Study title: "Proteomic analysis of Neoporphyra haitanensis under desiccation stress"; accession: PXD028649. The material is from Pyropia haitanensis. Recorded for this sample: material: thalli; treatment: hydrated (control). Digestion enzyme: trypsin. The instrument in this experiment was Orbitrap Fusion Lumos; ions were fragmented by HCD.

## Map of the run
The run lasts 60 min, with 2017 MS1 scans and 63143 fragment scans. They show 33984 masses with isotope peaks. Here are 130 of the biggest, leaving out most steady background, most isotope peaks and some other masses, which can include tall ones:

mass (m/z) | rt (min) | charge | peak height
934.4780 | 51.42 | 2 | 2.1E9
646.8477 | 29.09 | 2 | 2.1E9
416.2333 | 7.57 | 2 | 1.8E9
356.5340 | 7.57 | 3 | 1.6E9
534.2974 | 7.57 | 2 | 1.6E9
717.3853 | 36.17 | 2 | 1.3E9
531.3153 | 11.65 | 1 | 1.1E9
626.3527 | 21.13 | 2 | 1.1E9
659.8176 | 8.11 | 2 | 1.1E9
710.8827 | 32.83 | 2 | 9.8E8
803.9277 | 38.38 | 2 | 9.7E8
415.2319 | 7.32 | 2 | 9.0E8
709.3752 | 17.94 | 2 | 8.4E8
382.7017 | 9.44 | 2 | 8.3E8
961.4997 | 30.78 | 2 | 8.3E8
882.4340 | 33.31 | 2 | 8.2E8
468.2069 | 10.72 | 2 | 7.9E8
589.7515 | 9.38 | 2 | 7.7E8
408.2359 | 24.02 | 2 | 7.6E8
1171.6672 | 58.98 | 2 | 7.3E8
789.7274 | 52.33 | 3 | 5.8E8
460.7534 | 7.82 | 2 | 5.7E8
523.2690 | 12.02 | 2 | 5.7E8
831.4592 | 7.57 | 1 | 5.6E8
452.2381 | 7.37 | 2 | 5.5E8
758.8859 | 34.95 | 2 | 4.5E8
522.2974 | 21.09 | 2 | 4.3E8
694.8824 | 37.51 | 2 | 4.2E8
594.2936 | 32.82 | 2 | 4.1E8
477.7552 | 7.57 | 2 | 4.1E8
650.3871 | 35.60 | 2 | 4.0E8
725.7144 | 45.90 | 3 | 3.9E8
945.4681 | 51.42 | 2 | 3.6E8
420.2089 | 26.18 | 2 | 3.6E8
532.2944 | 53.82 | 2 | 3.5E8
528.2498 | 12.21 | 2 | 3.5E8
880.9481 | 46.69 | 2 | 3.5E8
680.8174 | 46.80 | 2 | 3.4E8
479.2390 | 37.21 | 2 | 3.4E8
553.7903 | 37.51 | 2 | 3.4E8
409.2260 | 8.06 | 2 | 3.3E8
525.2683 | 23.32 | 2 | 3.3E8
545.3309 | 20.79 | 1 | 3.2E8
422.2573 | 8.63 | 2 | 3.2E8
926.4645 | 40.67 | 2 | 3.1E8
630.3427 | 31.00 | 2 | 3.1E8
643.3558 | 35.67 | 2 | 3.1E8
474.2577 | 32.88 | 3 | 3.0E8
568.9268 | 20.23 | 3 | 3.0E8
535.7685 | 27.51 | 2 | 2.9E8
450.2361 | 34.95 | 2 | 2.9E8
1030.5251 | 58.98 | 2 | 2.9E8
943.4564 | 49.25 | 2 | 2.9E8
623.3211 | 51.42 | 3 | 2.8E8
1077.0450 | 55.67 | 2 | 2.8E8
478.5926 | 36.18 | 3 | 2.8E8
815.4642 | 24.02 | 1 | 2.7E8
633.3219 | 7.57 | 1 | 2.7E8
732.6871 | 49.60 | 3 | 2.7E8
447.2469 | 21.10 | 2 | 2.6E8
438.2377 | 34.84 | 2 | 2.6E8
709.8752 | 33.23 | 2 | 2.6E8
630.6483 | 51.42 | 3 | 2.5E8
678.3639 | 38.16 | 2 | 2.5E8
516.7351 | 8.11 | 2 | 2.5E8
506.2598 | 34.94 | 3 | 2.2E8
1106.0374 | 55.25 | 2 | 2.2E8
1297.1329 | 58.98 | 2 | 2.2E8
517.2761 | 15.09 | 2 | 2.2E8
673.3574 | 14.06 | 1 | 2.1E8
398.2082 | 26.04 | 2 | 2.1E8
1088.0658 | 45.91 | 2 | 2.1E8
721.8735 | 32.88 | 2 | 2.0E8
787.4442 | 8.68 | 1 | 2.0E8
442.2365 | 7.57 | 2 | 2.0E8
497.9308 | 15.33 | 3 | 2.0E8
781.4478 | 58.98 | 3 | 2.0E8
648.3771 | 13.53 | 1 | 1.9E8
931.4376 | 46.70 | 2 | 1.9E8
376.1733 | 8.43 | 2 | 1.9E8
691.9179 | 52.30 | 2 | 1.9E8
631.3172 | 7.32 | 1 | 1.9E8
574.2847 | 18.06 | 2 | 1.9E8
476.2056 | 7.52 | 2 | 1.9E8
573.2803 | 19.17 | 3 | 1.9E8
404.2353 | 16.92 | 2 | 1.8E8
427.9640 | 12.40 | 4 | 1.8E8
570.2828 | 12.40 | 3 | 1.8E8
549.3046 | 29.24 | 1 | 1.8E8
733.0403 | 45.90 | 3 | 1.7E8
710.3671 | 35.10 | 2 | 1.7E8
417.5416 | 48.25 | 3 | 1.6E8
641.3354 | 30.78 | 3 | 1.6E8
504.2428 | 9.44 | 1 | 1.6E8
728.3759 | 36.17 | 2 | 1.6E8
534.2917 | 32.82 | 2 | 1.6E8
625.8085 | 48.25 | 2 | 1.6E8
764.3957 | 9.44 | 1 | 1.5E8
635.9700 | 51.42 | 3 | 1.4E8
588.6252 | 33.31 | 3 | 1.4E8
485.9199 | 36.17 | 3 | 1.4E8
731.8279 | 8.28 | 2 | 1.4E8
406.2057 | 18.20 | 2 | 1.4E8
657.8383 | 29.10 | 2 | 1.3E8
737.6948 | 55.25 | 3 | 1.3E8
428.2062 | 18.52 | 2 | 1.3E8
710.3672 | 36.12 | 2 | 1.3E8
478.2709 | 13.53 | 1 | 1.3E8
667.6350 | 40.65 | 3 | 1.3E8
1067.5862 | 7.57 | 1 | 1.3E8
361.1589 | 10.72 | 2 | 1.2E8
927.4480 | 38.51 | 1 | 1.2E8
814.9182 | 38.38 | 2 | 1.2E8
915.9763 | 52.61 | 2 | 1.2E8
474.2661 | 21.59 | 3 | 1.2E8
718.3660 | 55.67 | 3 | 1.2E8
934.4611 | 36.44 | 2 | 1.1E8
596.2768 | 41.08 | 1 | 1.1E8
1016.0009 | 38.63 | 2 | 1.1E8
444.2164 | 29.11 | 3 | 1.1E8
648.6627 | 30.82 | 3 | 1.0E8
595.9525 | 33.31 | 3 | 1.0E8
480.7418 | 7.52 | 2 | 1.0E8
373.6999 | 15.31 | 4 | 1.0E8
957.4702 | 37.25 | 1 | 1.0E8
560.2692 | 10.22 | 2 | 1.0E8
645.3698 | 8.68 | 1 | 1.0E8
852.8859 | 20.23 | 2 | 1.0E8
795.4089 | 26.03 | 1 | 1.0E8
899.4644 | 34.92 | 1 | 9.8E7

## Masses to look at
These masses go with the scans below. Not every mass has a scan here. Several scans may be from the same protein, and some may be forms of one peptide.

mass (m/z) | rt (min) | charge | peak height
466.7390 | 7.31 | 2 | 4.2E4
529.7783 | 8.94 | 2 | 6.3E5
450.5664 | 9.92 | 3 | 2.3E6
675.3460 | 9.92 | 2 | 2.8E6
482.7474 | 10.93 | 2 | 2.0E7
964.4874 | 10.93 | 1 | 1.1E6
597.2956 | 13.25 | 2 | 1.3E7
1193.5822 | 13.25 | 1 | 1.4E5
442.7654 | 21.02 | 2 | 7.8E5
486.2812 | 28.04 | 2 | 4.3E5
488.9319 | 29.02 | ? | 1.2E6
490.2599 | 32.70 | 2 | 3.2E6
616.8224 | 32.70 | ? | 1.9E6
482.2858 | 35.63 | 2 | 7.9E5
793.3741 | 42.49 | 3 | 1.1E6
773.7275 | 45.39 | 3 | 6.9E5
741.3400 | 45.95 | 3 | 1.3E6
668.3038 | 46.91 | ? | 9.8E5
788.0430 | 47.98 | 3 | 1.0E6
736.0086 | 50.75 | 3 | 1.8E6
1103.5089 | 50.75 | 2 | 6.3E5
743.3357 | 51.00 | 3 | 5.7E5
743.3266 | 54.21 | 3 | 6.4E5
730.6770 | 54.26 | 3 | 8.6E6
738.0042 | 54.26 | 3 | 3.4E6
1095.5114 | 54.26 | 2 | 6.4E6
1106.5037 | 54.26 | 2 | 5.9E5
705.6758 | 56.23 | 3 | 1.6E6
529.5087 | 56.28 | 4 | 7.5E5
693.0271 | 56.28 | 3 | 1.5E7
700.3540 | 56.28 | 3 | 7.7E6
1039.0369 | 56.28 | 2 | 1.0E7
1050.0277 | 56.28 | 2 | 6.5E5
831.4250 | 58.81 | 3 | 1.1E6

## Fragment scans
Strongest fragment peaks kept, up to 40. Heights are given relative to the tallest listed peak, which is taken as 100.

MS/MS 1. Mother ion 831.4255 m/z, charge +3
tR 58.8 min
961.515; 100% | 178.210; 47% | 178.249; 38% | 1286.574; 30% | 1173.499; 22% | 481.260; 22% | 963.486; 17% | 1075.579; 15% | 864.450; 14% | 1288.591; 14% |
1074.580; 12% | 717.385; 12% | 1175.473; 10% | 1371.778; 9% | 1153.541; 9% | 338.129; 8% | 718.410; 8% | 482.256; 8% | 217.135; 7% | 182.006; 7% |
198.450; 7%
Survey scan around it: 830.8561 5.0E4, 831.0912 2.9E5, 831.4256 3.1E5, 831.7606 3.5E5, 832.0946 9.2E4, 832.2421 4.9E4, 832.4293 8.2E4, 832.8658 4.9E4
What each peak is: 338.129: b3-H2O; 481.260: y8++; 717.385: y6; 864.450: y7; 961.515: y8; 1074.580: y9; 1075.579: y9 M+1; 1173.499: b10-H2O; 1286.574: b11-H2O; 1371.778: y12
Assignment: EPEFYTSHEALLLPFEQALTR as its M+1 isotope (90%)

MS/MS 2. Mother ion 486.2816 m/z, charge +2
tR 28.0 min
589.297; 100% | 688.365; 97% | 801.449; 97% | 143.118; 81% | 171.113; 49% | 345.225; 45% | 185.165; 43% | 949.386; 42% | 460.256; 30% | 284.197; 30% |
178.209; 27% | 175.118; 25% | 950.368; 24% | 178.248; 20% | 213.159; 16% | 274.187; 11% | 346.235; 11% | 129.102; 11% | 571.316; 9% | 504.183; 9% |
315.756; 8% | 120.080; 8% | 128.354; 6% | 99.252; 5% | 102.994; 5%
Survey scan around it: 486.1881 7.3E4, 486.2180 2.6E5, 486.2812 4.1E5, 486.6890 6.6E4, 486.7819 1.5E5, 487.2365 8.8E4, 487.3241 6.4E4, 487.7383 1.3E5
What each peak is: 143.118: a2; 171.113: b2; 175.118: y1; 185.165: int. VL-CO; 213.159: int. VL; 284.197: b3; 345.225: y3; 460.256: y4; 589.297: y5; 688.365: y6; 801.449: y7
Assignment: AVLVEDIGR (99%)

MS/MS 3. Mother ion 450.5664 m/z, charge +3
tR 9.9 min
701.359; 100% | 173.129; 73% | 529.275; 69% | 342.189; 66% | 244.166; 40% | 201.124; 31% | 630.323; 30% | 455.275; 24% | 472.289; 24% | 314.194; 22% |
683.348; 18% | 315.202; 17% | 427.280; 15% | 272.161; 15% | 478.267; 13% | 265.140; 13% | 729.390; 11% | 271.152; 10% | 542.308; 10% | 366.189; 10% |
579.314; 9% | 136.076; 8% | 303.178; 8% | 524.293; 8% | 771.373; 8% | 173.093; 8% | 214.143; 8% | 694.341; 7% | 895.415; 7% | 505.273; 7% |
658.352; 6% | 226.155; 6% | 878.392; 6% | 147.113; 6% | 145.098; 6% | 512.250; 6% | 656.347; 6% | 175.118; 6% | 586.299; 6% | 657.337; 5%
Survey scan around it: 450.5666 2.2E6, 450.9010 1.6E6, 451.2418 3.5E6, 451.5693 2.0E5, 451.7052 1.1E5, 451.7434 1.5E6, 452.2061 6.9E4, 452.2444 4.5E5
What each peak is: 136.076: imm(Y); 147.113: y1; 226.155: y2-H2O; 244.166: y2; 271.152: b2; 272.161: int. AIS; 314.194: a3; 315.202: y3; 342.189: b3; 427.280: a4; 455.275: b4; 478.267: y4; 524.293: b5-H2O; 542.308: b5; 579.314: y5; 656.347: b6; 694.341: y6; 771.373: b7; 878.392: y8-NH3; 895.415: y8
Assignment: RNAISNDTYAPK (99%)

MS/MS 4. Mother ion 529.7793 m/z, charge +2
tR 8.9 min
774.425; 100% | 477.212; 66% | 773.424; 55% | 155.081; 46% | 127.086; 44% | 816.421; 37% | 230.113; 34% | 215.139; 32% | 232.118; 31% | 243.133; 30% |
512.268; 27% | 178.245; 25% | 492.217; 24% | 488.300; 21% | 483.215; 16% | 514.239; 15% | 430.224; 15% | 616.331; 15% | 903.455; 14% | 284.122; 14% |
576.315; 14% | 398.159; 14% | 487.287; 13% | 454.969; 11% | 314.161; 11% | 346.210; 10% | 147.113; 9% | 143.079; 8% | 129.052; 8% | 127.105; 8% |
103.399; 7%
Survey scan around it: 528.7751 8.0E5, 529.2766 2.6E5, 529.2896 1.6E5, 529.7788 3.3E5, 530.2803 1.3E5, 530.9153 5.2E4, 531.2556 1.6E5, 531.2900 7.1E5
What each peak is: 147.113: y1; 215.139: a2; 243.133: b2; 346.210: y4; 616.331: y7; 816.421: y9
Assignment: LEAEAAQAAGK (75%); or another sequence or form (25%)

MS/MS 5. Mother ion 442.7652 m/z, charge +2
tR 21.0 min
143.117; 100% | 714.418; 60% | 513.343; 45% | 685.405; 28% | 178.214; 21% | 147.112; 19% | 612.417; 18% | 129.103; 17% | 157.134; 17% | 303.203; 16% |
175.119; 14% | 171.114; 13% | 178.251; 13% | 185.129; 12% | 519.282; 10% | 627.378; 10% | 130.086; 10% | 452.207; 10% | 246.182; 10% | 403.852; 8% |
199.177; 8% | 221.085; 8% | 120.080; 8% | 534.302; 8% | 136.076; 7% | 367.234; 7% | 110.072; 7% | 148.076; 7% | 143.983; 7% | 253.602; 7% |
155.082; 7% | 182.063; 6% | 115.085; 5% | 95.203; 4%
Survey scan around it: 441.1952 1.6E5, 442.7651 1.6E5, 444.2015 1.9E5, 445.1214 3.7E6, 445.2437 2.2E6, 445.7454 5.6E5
What each peak is: 129.103: y1-H2O; 130.086: y1-NH3; 143.117: a2; 147.112: y1; 171.114: b2; 246.182: y2; 303.203: y3; 367.234: int. PIGV; 513.343: y5; 627.378: y6; 714.418: y7
Assignment: GISNPIGVK (95%)

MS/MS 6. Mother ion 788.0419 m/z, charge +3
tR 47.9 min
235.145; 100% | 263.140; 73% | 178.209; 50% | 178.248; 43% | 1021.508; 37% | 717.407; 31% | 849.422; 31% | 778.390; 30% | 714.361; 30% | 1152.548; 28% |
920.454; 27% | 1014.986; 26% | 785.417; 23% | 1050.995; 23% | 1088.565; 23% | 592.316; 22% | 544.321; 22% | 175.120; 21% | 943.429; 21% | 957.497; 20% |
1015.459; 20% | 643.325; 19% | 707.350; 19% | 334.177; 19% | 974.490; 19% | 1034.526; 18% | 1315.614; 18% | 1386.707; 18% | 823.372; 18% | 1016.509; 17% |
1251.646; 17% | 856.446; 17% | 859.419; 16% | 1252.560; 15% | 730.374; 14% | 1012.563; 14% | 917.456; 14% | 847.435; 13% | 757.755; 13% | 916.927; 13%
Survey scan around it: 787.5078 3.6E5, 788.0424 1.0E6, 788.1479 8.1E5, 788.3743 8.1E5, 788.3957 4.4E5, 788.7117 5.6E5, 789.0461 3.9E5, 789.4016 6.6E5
What each peak is: 175.120: y1; 235.145: a2; 263.140: b2; 334.177: b3; 592.316: y5; 707.350: y6; 778.390: y7; 849.422: y8; 920.454: y9; 1014.986: y19++; 1021.508: y10; 1152.548: y11; 1315.614: y12
Assignment: YVAPTSVEEAYMTAAADAAM[Oxidation]KR (99%)

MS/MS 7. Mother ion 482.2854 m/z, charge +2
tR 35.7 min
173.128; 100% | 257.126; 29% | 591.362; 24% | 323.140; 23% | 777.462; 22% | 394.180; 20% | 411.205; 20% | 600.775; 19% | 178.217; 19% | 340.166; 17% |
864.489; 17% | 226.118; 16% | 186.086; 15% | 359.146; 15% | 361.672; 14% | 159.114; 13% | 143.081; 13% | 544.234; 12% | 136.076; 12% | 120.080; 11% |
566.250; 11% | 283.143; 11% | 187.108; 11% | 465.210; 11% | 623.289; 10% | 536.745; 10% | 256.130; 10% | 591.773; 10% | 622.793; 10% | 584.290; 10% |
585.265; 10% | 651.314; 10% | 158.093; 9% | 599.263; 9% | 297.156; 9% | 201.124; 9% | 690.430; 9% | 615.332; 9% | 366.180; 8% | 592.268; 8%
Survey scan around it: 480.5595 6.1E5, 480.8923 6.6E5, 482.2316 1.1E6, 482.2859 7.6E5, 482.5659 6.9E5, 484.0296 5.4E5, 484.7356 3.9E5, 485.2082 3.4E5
What each peak is: 120.080: imm(F); 158.093: y1-NH3; 159.114: a2; 187.108: b2; 256.130: b3-H2O; 591.362: y5; 690.430: y6; 777.462: y7; 864.489: y8
Assignment: VSSVGLFVR (90%)

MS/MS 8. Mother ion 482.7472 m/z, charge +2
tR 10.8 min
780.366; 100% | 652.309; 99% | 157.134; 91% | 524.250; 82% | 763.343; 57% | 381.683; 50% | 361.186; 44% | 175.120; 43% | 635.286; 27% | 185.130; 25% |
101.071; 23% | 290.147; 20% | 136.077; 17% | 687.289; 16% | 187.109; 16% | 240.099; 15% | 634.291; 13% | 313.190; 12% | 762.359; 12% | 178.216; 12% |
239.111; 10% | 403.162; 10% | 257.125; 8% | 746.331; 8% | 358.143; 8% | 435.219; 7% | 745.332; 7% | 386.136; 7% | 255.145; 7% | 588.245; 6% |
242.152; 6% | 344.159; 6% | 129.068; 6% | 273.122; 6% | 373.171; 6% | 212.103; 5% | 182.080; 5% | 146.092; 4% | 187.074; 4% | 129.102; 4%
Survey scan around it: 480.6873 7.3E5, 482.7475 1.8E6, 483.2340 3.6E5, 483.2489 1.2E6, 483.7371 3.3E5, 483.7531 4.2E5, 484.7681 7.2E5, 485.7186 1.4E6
What each peak is: 101.071: imm(Q); 136.077: imm(Y); 157.134: a2; 175.120: y1; 185.130: b2; 187.074: int. AD; 242.152: int. LQ; 257.125: int. QQ; 273.122: y2-NH3; 290.147: y2; 313.190: b3; 344.159: y3-NH3; 361.186: y3; 381.683: y6-H2O++; 524.250: y4; 634.291: y5-H2O; 635.286: y5-NH3; 652.309: y5; 762.359: y6-H2O; 763.343: y6-NH3; 780.366: y6
Assignment: ALQQYADR (99%)

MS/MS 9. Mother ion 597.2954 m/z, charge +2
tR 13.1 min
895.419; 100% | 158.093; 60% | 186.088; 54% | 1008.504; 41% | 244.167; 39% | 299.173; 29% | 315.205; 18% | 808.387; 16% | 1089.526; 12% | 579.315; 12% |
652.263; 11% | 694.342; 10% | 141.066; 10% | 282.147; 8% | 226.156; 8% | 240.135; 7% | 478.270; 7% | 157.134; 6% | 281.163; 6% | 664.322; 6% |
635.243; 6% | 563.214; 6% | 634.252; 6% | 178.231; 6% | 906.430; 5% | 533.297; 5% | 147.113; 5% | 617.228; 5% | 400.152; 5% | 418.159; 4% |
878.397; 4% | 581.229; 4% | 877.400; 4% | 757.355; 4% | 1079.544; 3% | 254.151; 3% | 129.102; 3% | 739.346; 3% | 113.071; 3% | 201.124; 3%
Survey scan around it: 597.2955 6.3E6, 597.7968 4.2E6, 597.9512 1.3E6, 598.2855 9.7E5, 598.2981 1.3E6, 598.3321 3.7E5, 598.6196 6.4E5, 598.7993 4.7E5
Relative to scan 3, this peptide measures about 156.10 Da lighter. Recurring here: that scan's y1, y2, y3, y4, y5, y6 and y8. Shifted by that mass: scan 3's b3 to 186.088 (b2 here), b4 to 299.173 (b3 here).
What each peak is: 129.102: y1-H2O; 147.113: y1; 158.093: a2; 186.088: b2; 201.124: int. IS; 226.156: y2-H2O; 244.167: y2; 281.163: b3-H2O; 282.147: b3-NH3; 299.173: b3; 315.205: y3; 418.159: int. SNDT; 478.270: y4; 579.315: y5; 694.342: y6; 808.387: y7; 877.400: y8-H2O; 878.397: y8-NH3; 895.419: y8; 1008.504: y9; 1079.544: y10
Assignment: NAISNDTYAPK (99%)

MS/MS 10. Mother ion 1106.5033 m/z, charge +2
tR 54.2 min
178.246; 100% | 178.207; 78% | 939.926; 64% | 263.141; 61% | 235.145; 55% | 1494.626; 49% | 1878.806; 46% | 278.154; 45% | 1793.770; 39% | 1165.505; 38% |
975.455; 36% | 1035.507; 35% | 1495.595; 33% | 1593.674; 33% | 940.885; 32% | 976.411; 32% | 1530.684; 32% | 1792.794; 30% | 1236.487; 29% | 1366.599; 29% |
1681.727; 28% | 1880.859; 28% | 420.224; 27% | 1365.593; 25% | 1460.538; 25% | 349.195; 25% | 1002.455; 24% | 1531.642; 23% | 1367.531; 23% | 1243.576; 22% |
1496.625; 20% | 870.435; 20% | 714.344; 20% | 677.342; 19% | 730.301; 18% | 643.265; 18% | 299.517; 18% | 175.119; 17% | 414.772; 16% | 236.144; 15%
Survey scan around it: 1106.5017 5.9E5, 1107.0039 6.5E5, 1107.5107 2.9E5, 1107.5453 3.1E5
Against scan 6, the neutral mass is about 150.11 Da lighter. Recurring here: scan 6's b2. Shifted by that mass, divided by the ion's charge: that scan's y11 to 1002.455 (y10 here), y12 to 1165.505 (y11 here), y19++ to 939.926 (y18++ here).
What each peak is: 235.145: a2; 263.141: b2; 278.154: y2; 349.195: y3; 420.224: y4; 939.926: y18++; 975.455: y19++; 1002.455: y10; 1165.505: y11; 1365.593: y13; 1366.599: y13 M+1; 1494.626: y14; 1593.674: y15; 1792.794: b17; 1878.806: y18
Assignment: YVAPTSVEEAYMTAAADAAMK with a sodium ion in place of a proton (+21.982 Da) (unlocalised) (90%)

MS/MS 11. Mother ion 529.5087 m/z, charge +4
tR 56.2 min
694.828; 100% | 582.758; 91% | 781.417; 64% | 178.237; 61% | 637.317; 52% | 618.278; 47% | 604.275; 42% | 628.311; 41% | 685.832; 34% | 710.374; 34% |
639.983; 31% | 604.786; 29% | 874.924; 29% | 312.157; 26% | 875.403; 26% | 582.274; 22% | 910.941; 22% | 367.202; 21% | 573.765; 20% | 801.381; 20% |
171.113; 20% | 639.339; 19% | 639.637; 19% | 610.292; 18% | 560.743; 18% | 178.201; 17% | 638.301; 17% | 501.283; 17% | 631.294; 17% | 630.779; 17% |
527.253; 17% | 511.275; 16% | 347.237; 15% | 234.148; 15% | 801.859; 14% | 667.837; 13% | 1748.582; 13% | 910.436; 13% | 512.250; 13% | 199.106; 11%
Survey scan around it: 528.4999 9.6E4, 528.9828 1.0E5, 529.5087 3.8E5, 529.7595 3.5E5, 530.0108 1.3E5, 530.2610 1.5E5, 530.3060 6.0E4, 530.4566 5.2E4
What each peak is: 171.113: a2; 199.106: b2; 234.148: y2; 347.237: y3; 367.202: b4; 610.292: b7-H2O; 628.311: b7; 639.339: y5; 710.374: y6; 781.417: y7; 801.381: y16++; 874.924: y17++; 910.436: y18++; 910.941: y18++ M+1
Assignment: TPPAFGGIDGVNAVAAEYLSK plus a calcium ion in place of two protons (+37.947 Da), site not determined (40%); or another sequence or form (60%)

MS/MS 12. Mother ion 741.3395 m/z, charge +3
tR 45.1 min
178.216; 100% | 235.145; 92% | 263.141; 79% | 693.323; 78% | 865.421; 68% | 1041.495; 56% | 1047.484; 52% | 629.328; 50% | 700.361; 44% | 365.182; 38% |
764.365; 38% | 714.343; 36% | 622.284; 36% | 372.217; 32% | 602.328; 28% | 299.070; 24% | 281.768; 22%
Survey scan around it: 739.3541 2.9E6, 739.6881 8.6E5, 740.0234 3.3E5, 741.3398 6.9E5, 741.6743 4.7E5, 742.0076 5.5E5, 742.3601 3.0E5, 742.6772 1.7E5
What each peak is: 235.145: a2; 263.141: b2; 365.182: y3; 622.284: y6; 629.328: y7-CH4SO; 693.323: y7; 700.361: b7-H2O; 764.365: y8; 865.421: y9; 1047.484: b10
Assignment: YVAPTSVEEAYM[Oxidation]TAAADAAM[Oxidation]K (90%)

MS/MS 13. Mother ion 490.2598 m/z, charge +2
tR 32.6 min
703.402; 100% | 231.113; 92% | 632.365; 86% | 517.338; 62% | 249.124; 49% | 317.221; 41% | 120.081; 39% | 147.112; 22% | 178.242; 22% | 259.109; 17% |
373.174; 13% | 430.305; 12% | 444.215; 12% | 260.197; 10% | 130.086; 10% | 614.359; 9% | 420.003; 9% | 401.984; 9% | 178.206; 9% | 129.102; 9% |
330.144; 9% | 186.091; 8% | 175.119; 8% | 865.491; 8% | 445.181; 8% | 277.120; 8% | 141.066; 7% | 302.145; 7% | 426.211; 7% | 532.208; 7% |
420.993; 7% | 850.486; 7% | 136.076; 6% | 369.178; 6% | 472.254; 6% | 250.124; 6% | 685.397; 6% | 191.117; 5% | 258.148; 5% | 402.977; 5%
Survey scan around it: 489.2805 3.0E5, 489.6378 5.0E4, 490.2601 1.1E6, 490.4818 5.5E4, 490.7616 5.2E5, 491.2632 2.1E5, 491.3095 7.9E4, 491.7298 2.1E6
What each peak is: 120.081: imm(F); 129.102: y1-H2O; 130.086: y1-NH3; 147.112: y1; 249.124: a2; 258.148: int. SLG; 259.109: b2-H2O; 260.197: y2; 277.120: b2; 317.221: y3; 330.144: b3-H2O; 373.174: int. DSLG; 430.305: y4; 517.338: y5; 532.208: b5-H2O; 614.359: y6-H2O; 632.365: y6; 685.397: y7-H2O; 703.402: y7
Assignment: EFADSLGIK (99%)

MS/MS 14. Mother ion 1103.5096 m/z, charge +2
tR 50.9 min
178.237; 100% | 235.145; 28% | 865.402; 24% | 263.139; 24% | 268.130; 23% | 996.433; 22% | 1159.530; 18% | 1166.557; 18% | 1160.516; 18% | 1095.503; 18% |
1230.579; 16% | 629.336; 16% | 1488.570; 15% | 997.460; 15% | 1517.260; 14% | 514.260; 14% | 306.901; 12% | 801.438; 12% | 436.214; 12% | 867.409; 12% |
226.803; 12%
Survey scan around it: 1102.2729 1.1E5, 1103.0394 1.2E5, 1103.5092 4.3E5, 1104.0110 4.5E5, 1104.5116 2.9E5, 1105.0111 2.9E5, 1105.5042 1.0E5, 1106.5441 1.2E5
Against scan 6, the neutral mass is about 156.10 Da lighter. The peaks in common include scan 6's b2. Shifted by that mass: that scan's y5 to 436.214 (y4 here), y10 to 865.402 (y9 here), y11 to 996.433 (y10 here), y12 to 1159.530 (y11 here).
What each peak is: 235.145: a2; 263.139: b2; 436.214: y4; 514.260: b5-H2O; 865.402: y9; 996.433: y10; 1095.503: y11-CH4SO; 1159.530: y11
Assignment: YVAPTSVEEAYMTAAADAAM[Oxidation]K (90%)

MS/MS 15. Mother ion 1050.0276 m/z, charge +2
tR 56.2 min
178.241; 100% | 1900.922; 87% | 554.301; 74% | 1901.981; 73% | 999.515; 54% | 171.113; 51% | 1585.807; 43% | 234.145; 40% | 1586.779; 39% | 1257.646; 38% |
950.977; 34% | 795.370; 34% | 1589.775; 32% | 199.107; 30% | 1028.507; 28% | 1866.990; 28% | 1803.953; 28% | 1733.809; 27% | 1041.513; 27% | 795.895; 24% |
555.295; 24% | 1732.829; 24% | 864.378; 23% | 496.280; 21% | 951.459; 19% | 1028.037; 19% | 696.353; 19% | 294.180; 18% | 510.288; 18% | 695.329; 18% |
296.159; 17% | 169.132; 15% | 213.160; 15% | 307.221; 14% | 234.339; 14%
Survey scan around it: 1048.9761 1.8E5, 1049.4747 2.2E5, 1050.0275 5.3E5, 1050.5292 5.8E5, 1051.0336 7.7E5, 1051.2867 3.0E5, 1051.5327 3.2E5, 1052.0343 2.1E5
What each peak is: 171.113: a2; 199.107: b2; 234.145: y2; 296.159: b3; 510.288: y4; 950.977: y19++; 999.515: y20++; 1041.513: parent-NH3++; 1585.807: y16; 1589.775: b17; 1732.829: y17; 1900.922: y19
Assignment: TPPAFGGIDGVNAVAAEYLSK plus a sodium ion in place of a proton (+21.982 Da), site not determined (40%); or another sequence or form (60%)

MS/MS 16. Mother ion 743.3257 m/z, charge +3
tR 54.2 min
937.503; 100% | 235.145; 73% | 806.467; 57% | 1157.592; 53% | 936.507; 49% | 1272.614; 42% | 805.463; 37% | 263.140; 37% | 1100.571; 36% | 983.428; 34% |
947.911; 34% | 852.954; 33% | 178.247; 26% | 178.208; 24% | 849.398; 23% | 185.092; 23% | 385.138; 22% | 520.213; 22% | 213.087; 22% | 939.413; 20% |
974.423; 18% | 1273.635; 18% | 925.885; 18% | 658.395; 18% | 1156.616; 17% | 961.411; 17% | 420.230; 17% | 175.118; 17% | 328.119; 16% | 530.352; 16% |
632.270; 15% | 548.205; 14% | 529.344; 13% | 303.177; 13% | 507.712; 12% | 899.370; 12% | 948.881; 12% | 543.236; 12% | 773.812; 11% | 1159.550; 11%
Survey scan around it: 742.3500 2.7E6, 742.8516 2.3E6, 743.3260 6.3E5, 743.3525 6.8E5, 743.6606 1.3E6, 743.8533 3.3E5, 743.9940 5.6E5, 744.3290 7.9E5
What each peak is: 235.145: a2; 263.140: b2; 420.230: y4; 632.270: y18+++; 849.398: y9; 899.370: y17++; 947.911: y18++; 974.423: y19-H2O++; 983.428: y19++
Assignment: YVAPTSVEEAYMTAAADAAMK and a calcium ion in place of two protons (+37.947 Da), position not fixed by the fragments (40%); or another sequence or form (60%)

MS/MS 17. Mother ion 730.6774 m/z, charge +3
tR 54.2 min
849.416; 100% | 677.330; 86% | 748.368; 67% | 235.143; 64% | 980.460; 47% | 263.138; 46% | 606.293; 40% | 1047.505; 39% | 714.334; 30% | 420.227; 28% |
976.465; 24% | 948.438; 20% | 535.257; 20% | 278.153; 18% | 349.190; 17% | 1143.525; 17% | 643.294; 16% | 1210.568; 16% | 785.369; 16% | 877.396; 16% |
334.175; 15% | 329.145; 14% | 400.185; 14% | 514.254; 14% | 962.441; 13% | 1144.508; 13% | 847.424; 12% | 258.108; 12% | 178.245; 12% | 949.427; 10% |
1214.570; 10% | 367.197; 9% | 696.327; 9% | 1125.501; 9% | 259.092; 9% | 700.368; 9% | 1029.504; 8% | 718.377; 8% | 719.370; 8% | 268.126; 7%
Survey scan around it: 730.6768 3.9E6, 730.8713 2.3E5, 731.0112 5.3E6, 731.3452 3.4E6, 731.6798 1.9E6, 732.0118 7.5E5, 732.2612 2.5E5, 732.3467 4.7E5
Compared with scan 14, this peptide measures about 15.99 Da lighter. Shared peaks include that scan's b2. Shifted by that mass: that scan's y4 to 420.227, y9 to 849.416, y10 to 980.460, y11 to 1143.525.
What each peak is: 235.143: a2; 258.108: int. AAD; 259.092: int. EE; 263.138: b2; 268.126: y5++; 278.153: y2; 329.145: int. AAAD; 334.175: b3; 349.190: y3; 420.227: y4; 514.254: int. PTSVE; 535.257: y5; 606.293: y6; 643.294: y19+++; 677.330: y7; 700.368: b7-H2O; 718.377: b7; 748.368: y8; 847.424: b8; 849.416: y9; 962.441: y10-H2O; 976.465: b9; 980.460: y10; 1029.504: b10-H2O; 1047.505: b10; 1125.501: y11-H2O; 1143.525: y11; 1210.568: b11; 1214.570: y12
Assignment: YVAPTSVEEAYMTAAADAAMK (99%)

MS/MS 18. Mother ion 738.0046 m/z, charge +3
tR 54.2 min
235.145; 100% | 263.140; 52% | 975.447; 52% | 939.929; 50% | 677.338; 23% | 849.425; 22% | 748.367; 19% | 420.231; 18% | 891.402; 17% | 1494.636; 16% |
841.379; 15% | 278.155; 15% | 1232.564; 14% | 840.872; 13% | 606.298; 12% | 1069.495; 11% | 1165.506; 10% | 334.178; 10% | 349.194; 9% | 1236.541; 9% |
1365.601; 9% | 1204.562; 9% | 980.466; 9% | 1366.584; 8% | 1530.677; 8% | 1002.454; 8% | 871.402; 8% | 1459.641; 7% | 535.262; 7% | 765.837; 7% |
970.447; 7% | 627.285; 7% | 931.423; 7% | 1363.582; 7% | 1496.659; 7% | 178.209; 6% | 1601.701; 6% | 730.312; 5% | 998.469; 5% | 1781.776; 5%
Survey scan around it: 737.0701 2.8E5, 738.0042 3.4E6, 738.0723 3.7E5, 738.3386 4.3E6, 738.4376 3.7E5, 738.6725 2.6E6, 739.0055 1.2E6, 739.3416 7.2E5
Same neutral mass as scan 10, at another charge and at about the same time. A modification may sit on another residue here, which would move the fragments between the two sites. Shared peaks include that scan's b2, y2, y3, y4, y13, y14, y18++ and y19++.
What each peak is: 235.145: a2; 263.140: b2; 278.155: y2; 334.178: b3; 349.194: y3; 420.231: y4; 535.262: y5; 606.298: y6; 677.338: y7; 748.367: y8; 840.872: y16++; 841.379: y16++ M+1; 849.425: y9; 891.402: y17++; 931.423: y18-NH3++; 939.929: y18++; 975.447: y19++; 980.466: y10; 998.469: b9; 1069.495: b10; 1204.562: a11; 1232.564: b11; 1363.582: b12; 1365.601: y13; 1494.636: y14; 1781.776: y17
Assignment: YVAPTSVEEAYMTAAADAAMK and a sodium ion in place of a proton (+21.982 Da), position not fixed by the fragments (90%)

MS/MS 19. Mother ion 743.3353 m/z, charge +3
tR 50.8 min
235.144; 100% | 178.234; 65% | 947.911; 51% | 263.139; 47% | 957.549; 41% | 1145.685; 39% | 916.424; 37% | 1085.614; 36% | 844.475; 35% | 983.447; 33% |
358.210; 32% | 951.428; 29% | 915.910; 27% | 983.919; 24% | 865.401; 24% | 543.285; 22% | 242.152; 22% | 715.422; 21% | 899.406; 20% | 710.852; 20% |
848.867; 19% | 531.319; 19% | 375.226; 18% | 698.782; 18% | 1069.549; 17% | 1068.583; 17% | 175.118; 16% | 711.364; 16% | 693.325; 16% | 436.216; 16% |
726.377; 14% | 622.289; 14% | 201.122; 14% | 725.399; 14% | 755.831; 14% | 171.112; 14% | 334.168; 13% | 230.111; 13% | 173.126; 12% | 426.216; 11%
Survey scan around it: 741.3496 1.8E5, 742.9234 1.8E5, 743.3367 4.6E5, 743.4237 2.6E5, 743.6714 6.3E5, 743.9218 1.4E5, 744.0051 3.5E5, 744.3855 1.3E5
What each peak is: 235.144: a2; 263.139: b2; 436.216: y4; 622.289: y6; 693.325: y7; 848.867: y16++; 865.401: y9; 915.910: y18-CH4SO++; 947.911: y18++; 951.428: y19-CH4SO++; 983.447: y19++
Assignment: YVAPTSVEEAYMTAAADAAM[Oxidation]K with a sodium ion in place of a proton (+21.982 Da) (unlocalised) (40%); or another sequence or form (60%)

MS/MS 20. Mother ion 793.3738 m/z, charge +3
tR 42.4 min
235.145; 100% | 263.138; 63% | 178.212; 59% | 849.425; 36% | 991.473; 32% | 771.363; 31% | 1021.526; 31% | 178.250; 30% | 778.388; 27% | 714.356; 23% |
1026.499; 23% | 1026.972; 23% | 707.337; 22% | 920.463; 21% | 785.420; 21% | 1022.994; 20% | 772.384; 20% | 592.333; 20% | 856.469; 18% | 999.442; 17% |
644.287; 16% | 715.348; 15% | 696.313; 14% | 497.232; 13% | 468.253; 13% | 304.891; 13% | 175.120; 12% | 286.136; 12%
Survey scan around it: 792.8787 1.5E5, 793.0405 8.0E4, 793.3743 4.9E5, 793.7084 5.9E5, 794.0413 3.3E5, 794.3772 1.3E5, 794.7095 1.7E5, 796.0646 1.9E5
Against scan 6, this peptide measures about 16.00 Da heavier. Shared peaks include that scan's b2, y1, y6, y7, y8, y9 and y10.
What each peak is: 175.120: y1; 235.145: a2; 263.138: b2; 592.333: y5; 707.337: y6; 778.388: y7; 849.425: y8; 856.469: y9-CH4SO; 920.463: y9; 1021.526: y10
Assignment: YVAPTSVEEAYM[Oxidation]TAAADAAM[Oxidation]KR (90%)

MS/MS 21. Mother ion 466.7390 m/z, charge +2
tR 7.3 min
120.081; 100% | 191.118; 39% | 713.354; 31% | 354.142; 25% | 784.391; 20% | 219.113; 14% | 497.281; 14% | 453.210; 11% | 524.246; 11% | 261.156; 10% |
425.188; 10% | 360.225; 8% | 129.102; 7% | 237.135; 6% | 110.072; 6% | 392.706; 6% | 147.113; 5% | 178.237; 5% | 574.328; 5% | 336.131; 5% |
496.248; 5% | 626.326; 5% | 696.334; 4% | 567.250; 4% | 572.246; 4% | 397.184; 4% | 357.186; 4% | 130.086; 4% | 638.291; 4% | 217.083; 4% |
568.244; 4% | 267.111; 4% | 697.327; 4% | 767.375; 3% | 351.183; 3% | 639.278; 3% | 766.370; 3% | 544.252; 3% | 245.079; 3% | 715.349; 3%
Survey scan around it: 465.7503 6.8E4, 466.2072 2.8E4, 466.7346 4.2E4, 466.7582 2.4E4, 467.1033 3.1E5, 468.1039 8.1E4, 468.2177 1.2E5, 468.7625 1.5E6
What each peak is: 110.072: imm(H); 120.081: imm(F); 129.102: y1-H2O; 130.086: y1-NH3; 147.113: y1; 191.118: a2; 217.083: int. SE; 219.113: b2; 237.135: int. HV; 261.156: y2; 267.111: int. EH; 336.131: int. SEH-H2O; 354.142: int. SEH; 357.186: y6++; 360.225: y3; 392.706: y7++; 453.210: int. SEHV; 497.281: y4; 544.252: a5; 572.246: b5; 626.326: y5; 696.334: y6-NH3; 713.354: y6; 767.375: y7-NH3; 784.391: y7
Assignment: FASEHVNK as its M+1 isotope (99%)

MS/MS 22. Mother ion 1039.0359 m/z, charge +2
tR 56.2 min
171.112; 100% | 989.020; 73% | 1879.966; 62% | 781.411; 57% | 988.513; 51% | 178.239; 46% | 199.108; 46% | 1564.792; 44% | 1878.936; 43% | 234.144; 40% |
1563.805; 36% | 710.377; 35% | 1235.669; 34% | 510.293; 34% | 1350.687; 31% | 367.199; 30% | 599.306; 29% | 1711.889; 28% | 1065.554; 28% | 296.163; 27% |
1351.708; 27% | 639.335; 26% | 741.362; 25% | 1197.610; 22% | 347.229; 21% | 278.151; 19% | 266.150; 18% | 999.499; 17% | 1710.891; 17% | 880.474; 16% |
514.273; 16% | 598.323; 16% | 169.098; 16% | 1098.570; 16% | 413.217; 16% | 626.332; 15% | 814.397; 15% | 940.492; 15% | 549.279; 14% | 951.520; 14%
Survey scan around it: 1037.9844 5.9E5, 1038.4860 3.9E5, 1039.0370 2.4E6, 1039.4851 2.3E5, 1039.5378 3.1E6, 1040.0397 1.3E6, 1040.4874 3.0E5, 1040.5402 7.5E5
What each peak is: 169.098: int. PA; 171.112: a2; 199.108: b2; 234.144: y2; 266.150: int. PPA; 278.151: b3-H2O; 296.163: b3; 347.229: y3; 367.199: b4; 413.217: int. PPAF; 510.293: y4; 514.273: b5; 639.335: y5; 710.377: y6; 781.411: y7; 880.474: y8; 951.520: y9; 988.513: y20++; 989.020: y20++ M+1; 1065.554: y10; 1197.610: b13; 1350.687: b15-NH3; 1563.805: y16; 1710.891: y17; 1711.889: y17 M+1; 1878.936: y19
Assignment: TPPAFGGIDGVNAVAAEYLSK (99%)

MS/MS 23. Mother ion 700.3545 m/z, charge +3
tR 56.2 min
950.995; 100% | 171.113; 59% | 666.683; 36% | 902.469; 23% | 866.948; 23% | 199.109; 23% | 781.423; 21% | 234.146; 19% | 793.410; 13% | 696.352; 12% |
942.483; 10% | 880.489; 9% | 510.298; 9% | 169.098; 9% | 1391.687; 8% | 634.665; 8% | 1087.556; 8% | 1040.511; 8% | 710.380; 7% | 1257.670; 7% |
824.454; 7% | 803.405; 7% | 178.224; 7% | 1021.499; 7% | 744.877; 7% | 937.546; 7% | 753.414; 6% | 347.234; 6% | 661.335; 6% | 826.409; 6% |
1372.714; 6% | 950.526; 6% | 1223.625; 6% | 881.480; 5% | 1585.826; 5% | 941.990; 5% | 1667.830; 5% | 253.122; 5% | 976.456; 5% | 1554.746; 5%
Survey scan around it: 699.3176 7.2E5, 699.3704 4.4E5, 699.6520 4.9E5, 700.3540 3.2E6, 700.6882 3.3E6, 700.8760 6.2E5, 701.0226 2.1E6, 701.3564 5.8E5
What each peak is: 171.113: a2; 199.109: b2; 234.146: y2; 347.234: y3; 510.298: y4; 710.380: y6; 781.423: y7; 793.410: y16++; 866.948: y17++; 880.489: y8; 902.469: y18++; 941.990: y19-H2O++; 942.483: y19-NH3++; 950.995: y19++; 1585.826: y16
Assignment: TPPAFGGIDGVNAVAAEYLSK with a sodium ion in place of a proton (+21.982 Da); the site is not settled (40%); or another sequence or form (60%)

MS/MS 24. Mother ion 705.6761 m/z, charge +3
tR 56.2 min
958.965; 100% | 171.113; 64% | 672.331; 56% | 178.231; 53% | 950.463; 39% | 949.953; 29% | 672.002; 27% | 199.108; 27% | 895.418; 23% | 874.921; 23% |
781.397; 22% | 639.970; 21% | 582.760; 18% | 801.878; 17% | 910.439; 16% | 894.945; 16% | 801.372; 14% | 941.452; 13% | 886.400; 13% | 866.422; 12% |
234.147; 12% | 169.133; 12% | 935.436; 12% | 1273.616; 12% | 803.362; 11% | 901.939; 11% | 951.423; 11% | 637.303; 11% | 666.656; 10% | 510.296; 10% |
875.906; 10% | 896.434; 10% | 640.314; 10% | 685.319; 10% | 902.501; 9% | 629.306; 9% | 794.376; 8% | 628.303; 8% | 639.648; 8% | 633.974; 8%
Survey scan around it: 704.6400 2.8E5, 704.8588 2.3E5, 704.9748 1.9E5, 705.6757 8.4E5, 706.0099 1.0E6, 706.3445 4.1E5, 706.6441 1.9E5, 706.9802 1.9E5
What each peak is: 171.113: a2; 199.108: b2; 234.147: y2; 510.296: y4; 628.303: b7; 639.648: y19+++; 801.372: y16++; 801.878: y16++ M+1; 866.422: y17-NH3++; 874.921: y17++; 901.939: y18-NH3++; 910.439: y18++; 949.953: y19-H2O++; 950.463: y19-NH3++; 958.965: y19++
Assignment: TPPAFGGIDGVNAVAAEYLSK with a calcium ion in place of two protons (+37.947 Da); the site is not settled (40%); or another sequence or form (60%)

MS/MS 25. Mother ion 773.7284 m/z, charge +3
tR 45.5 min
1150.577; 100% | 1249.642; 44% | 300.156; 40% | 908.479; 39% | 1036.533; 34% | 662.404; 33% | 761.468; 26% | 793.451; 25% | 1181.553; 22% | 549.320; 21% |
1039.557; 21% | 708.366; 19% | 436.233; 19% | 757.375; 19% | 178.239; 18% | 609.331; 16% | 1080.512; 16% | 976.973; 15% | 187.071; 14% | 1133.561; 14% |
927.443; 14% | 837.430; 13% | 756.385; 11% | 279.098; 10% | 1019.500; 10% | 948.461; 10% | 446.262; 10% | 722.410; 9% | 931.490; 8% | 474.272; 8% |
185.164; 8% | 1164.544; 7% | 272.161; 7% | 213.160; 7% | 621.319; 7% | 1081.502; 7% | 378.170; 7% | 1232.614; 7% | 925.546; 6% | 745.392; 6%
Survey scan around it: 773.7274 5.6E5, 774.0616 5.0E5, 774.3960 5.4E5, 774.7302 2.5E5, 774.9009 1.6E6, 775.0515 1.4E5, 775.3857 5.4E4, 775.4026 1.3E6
What each peak is: 378.170: int. VYD; 436.233: b5; 474.272: y4; 549.320: b6; 662.404: b7; 708.366: y6; 761.468: b8; 837.430: y7; 948.461: y8-NH3; 1039.557: b10; 1080.512: y9; 1164.544: y10-NH3; 1181.553: y10
Assignment: GAHGIIIVYDVTDQESFNNVK (90%)

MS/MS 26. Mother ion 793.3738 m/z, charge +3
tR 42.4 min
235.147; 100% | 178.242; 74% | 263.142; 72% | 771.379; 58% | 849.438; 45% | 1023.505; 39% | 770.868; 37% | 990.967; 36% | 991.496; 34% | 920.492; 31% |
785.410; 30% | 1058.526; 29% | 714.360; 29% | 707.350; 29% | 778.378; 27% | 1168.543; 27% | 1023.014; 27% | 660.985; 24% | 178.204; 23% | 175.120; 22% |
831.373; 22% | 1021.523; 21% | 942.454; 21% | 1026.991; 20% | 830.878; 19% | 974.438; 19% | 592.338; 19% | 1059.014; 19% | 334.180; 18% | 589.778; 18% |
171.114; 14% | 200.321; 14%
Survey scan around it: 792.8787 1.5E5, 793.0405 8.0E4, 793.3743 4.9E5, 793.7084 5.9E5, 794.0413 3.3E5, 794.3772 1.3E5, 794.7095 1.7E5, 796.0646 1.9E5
Same precursor as scan 20 and at about the same time. The peaks in common include that scan's b2, y1, y5, y6, y7, y8 and y10.
What each peak is: 175.120: y1; 235.147: a2; 263.142: b2; 334.180: b3; 592.338: y5; 707.350: y6; 778.378: y7; 830.878: y15++; 831.373: y15++ M+1; 849.438: y8; 942.454: y18-CH4SO++; 974.438: y18++; 1021.523: y10; 1168.543: y11
Assignment: YVAPTSVEEAYM[Oxidation]TAAADAAM[Oxidation]KR (90%)

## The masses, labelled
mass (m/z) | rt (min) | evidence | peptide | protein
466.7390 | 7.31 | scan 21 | FASEHVNK as its M+1 isotope | Uncharacterized protein (A0ACC3C0A0)
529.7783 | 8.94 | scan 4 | LEAEAAQAAGK (uncertain) | Uncharacterized protein (A0ACC3BPA5), if the peptide is right
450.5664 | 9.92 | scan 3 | RNAISNDTYAPK | Uncharacterized protein (A0ACC3BV56)
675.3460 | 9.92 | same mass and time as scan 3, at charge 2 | RNAISNDTYAPK | Uncharacterized protein (A0ACC3BV56)
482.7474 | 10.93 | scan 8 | ALQQYADR | Uncharacterized protein (A0ACC3BV56)
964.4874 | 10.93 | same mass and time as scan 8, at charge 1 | ALQQYADR | Uncharacterized protein (A0ACC3BV56)
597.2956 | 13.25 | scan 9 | NAISNDTYAPK | Uncharacterized protein (A0ACC3BV56)
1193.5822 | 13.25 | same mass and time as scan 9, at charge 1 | NAISNDTYAPK | Uncharacterized protein (A0ACC3BV56)
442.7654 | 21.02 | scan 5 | GISNPIGVK | Uncharacterized protein (A0ACC3BP99)
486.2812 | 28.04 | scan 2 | AVLVEDIGR | Uncharacterized protein (A0ACC3BP12)
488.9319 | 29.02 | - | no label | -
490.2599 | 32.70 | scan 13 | EFADSLGIK | Uncharacterized protein (A0ACC3C0A0)
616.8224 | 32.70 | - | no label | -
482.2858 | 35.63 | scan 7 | VSSVGLFVR | Uncharacterized protein (A0ACC3BP12)
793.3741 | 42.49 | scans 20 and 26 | YVAPTSVEEAYM[Oxidation]TAAADAAM[Oxidation]KR | Uncharacterized protein (A0ACC3BV56)
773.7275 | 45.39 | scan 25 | GAHGIIIVYDVTDQESFNNVK | Uncharacterized protein (A0ACC3C0A0)
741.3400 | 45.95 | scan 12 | YVAPTSVEEAYM[Oxidation]TAAADAAM[Oxidation]K | Uncharacterized protein (A0ACC3BV56)
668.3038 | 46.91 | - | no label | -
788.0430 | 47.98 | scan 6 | YVAPTSVEEAYMTAAADAAM[Oxidation]KR | Uncharacterized protein (A0ACC3BV56)
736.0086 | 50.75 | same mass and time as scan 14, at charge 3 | YVAPTSVEEAYMTAAADAAM[Oxidation]K | Uncharacterized protein (A0ACC3BV56)
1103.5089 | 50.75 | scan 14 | YVAPTSVEEAYMTAAADAAM[Oxidation]K | Uncharacterized protein (A0ACC3BV56)
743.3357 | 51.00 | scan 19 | YVAPTSVEEAYMTAAADAAM[Oxidation]K with a sodium ion in place of a proton (+21.982 Da); the site is not settled (only a guess) | Uncharacterized protein (A0ACC3BV56), if the peptide is right
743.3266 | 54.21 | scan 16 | YVAPTSVEEAYMTAAADAAMK and a calcium ion in place of two protons (+37.947 Da), position not fixed by the fragments (only a guess) | Uncharacterized protein (A0ACC3BV56), if the peptide is right
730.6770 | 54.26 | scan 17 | YVAPTSVEEAYMTAAADAAMK | Uncharacterized protein (A0ACC3BV56)
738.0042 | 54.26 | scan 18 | YVAPTSVEEAYMTAAADAAMK plus a sodium ion in place of a proton (+21.982 Da), site not determined | Uncharacterized protein (A0ACC3BV56)
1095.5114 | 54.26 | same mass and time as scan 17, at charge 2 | YVAPTSVEEAYMTAAADAAMK | Uncharacterized protein (A0ACC3BV56)
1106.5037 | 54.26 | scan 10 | YVAPTSVEEAYMTAAADAAMK with a sodium ion in place of a proton (+21.982 Da) (unlocalised) | Uncharacterized protein (A0ACC3BV56)
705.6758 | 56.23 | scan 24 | TPPAFGGIDGVNAVAAEYLSK with a calcium ion in place of two protons (+37.947 Da) (unlocalised) (only a guess) | Uncharacterized protein (A0ACC3BV56), if the peptide is right
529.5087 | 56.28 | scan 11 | TPPAFGGIDGVNAVAAEYLSK with a calcium ion in place of two protons (+37.947 Da); the site is not settled (only a guess) | Uncharacterized protein (A0ACC3BV56), if the peptide is right
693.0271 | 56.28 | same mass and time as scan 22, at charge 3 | TPPAFGGIDGVNAVAAEYLSK | Uncharacterized protein (A0ACC3BV56)
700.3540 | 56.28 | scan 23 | TPPAFGGIDGVNAVAAEYLSK with a sodium ion in place of a proton (+21.982 Da) (unlocalised) (only a guess) | Uncharacterized protein (A0ACC3BV56), if the peptide is right
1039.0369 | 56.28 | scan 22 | TPPAFGGIDGVNAVAAEYLSK | Uncharacterized protein (A0ACC3BV56)
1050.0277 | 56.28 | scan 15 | TPPAFGGIDGVNAVAAEYLSK with a sodium ion in place of a proton (+21.982 Da); the site is not settled (only a guess) | Uncharacterized protein (A0ACC3BV56), if the peptide is right
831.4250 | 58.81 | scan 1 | EPEFYTSHEALLLPFEQALTR as its M+1 isotope | Uncharacterized protein (A0ACC3BP99)

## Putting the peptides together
- Scans 1 and 5: 2 peptides of Uncharacterized protein (I4F81_001923, A0ACC3BP99, Pyropia yezoensis). These scans cover residues 272-292 and 342-350 of its 511 residues.
- Scans 2 and 7: 2 peptides of Uncharacterized protein (I4F81_001935, A0ACC3BP12, Pyropia yezoensis). These scans cover residues 96-104 and 449-457 of its 522 residues.
- Scans 3, 6, 8, 9, 10, 12, 14, 17, 18, 20, 22 and 26: 6 peptides of Uncharacterized protein (I4F81_004135, A0ACC3BV56, Pyropia yezoensis). These scans cover residues 38-49, 92-99, 216-237 and 243-263 of its 312 residues. Scans 11, 15, 16, 19, 23 and 24 may belong here too.
- Scans 13, 21 and 25: 3 peptides of Uncharacterized protein (I4F81_006100, A0ACC3C0A0, Pyropia yezoensis). These scans cover residues 80-100, 109-116 and 138-146 of its 203 residues.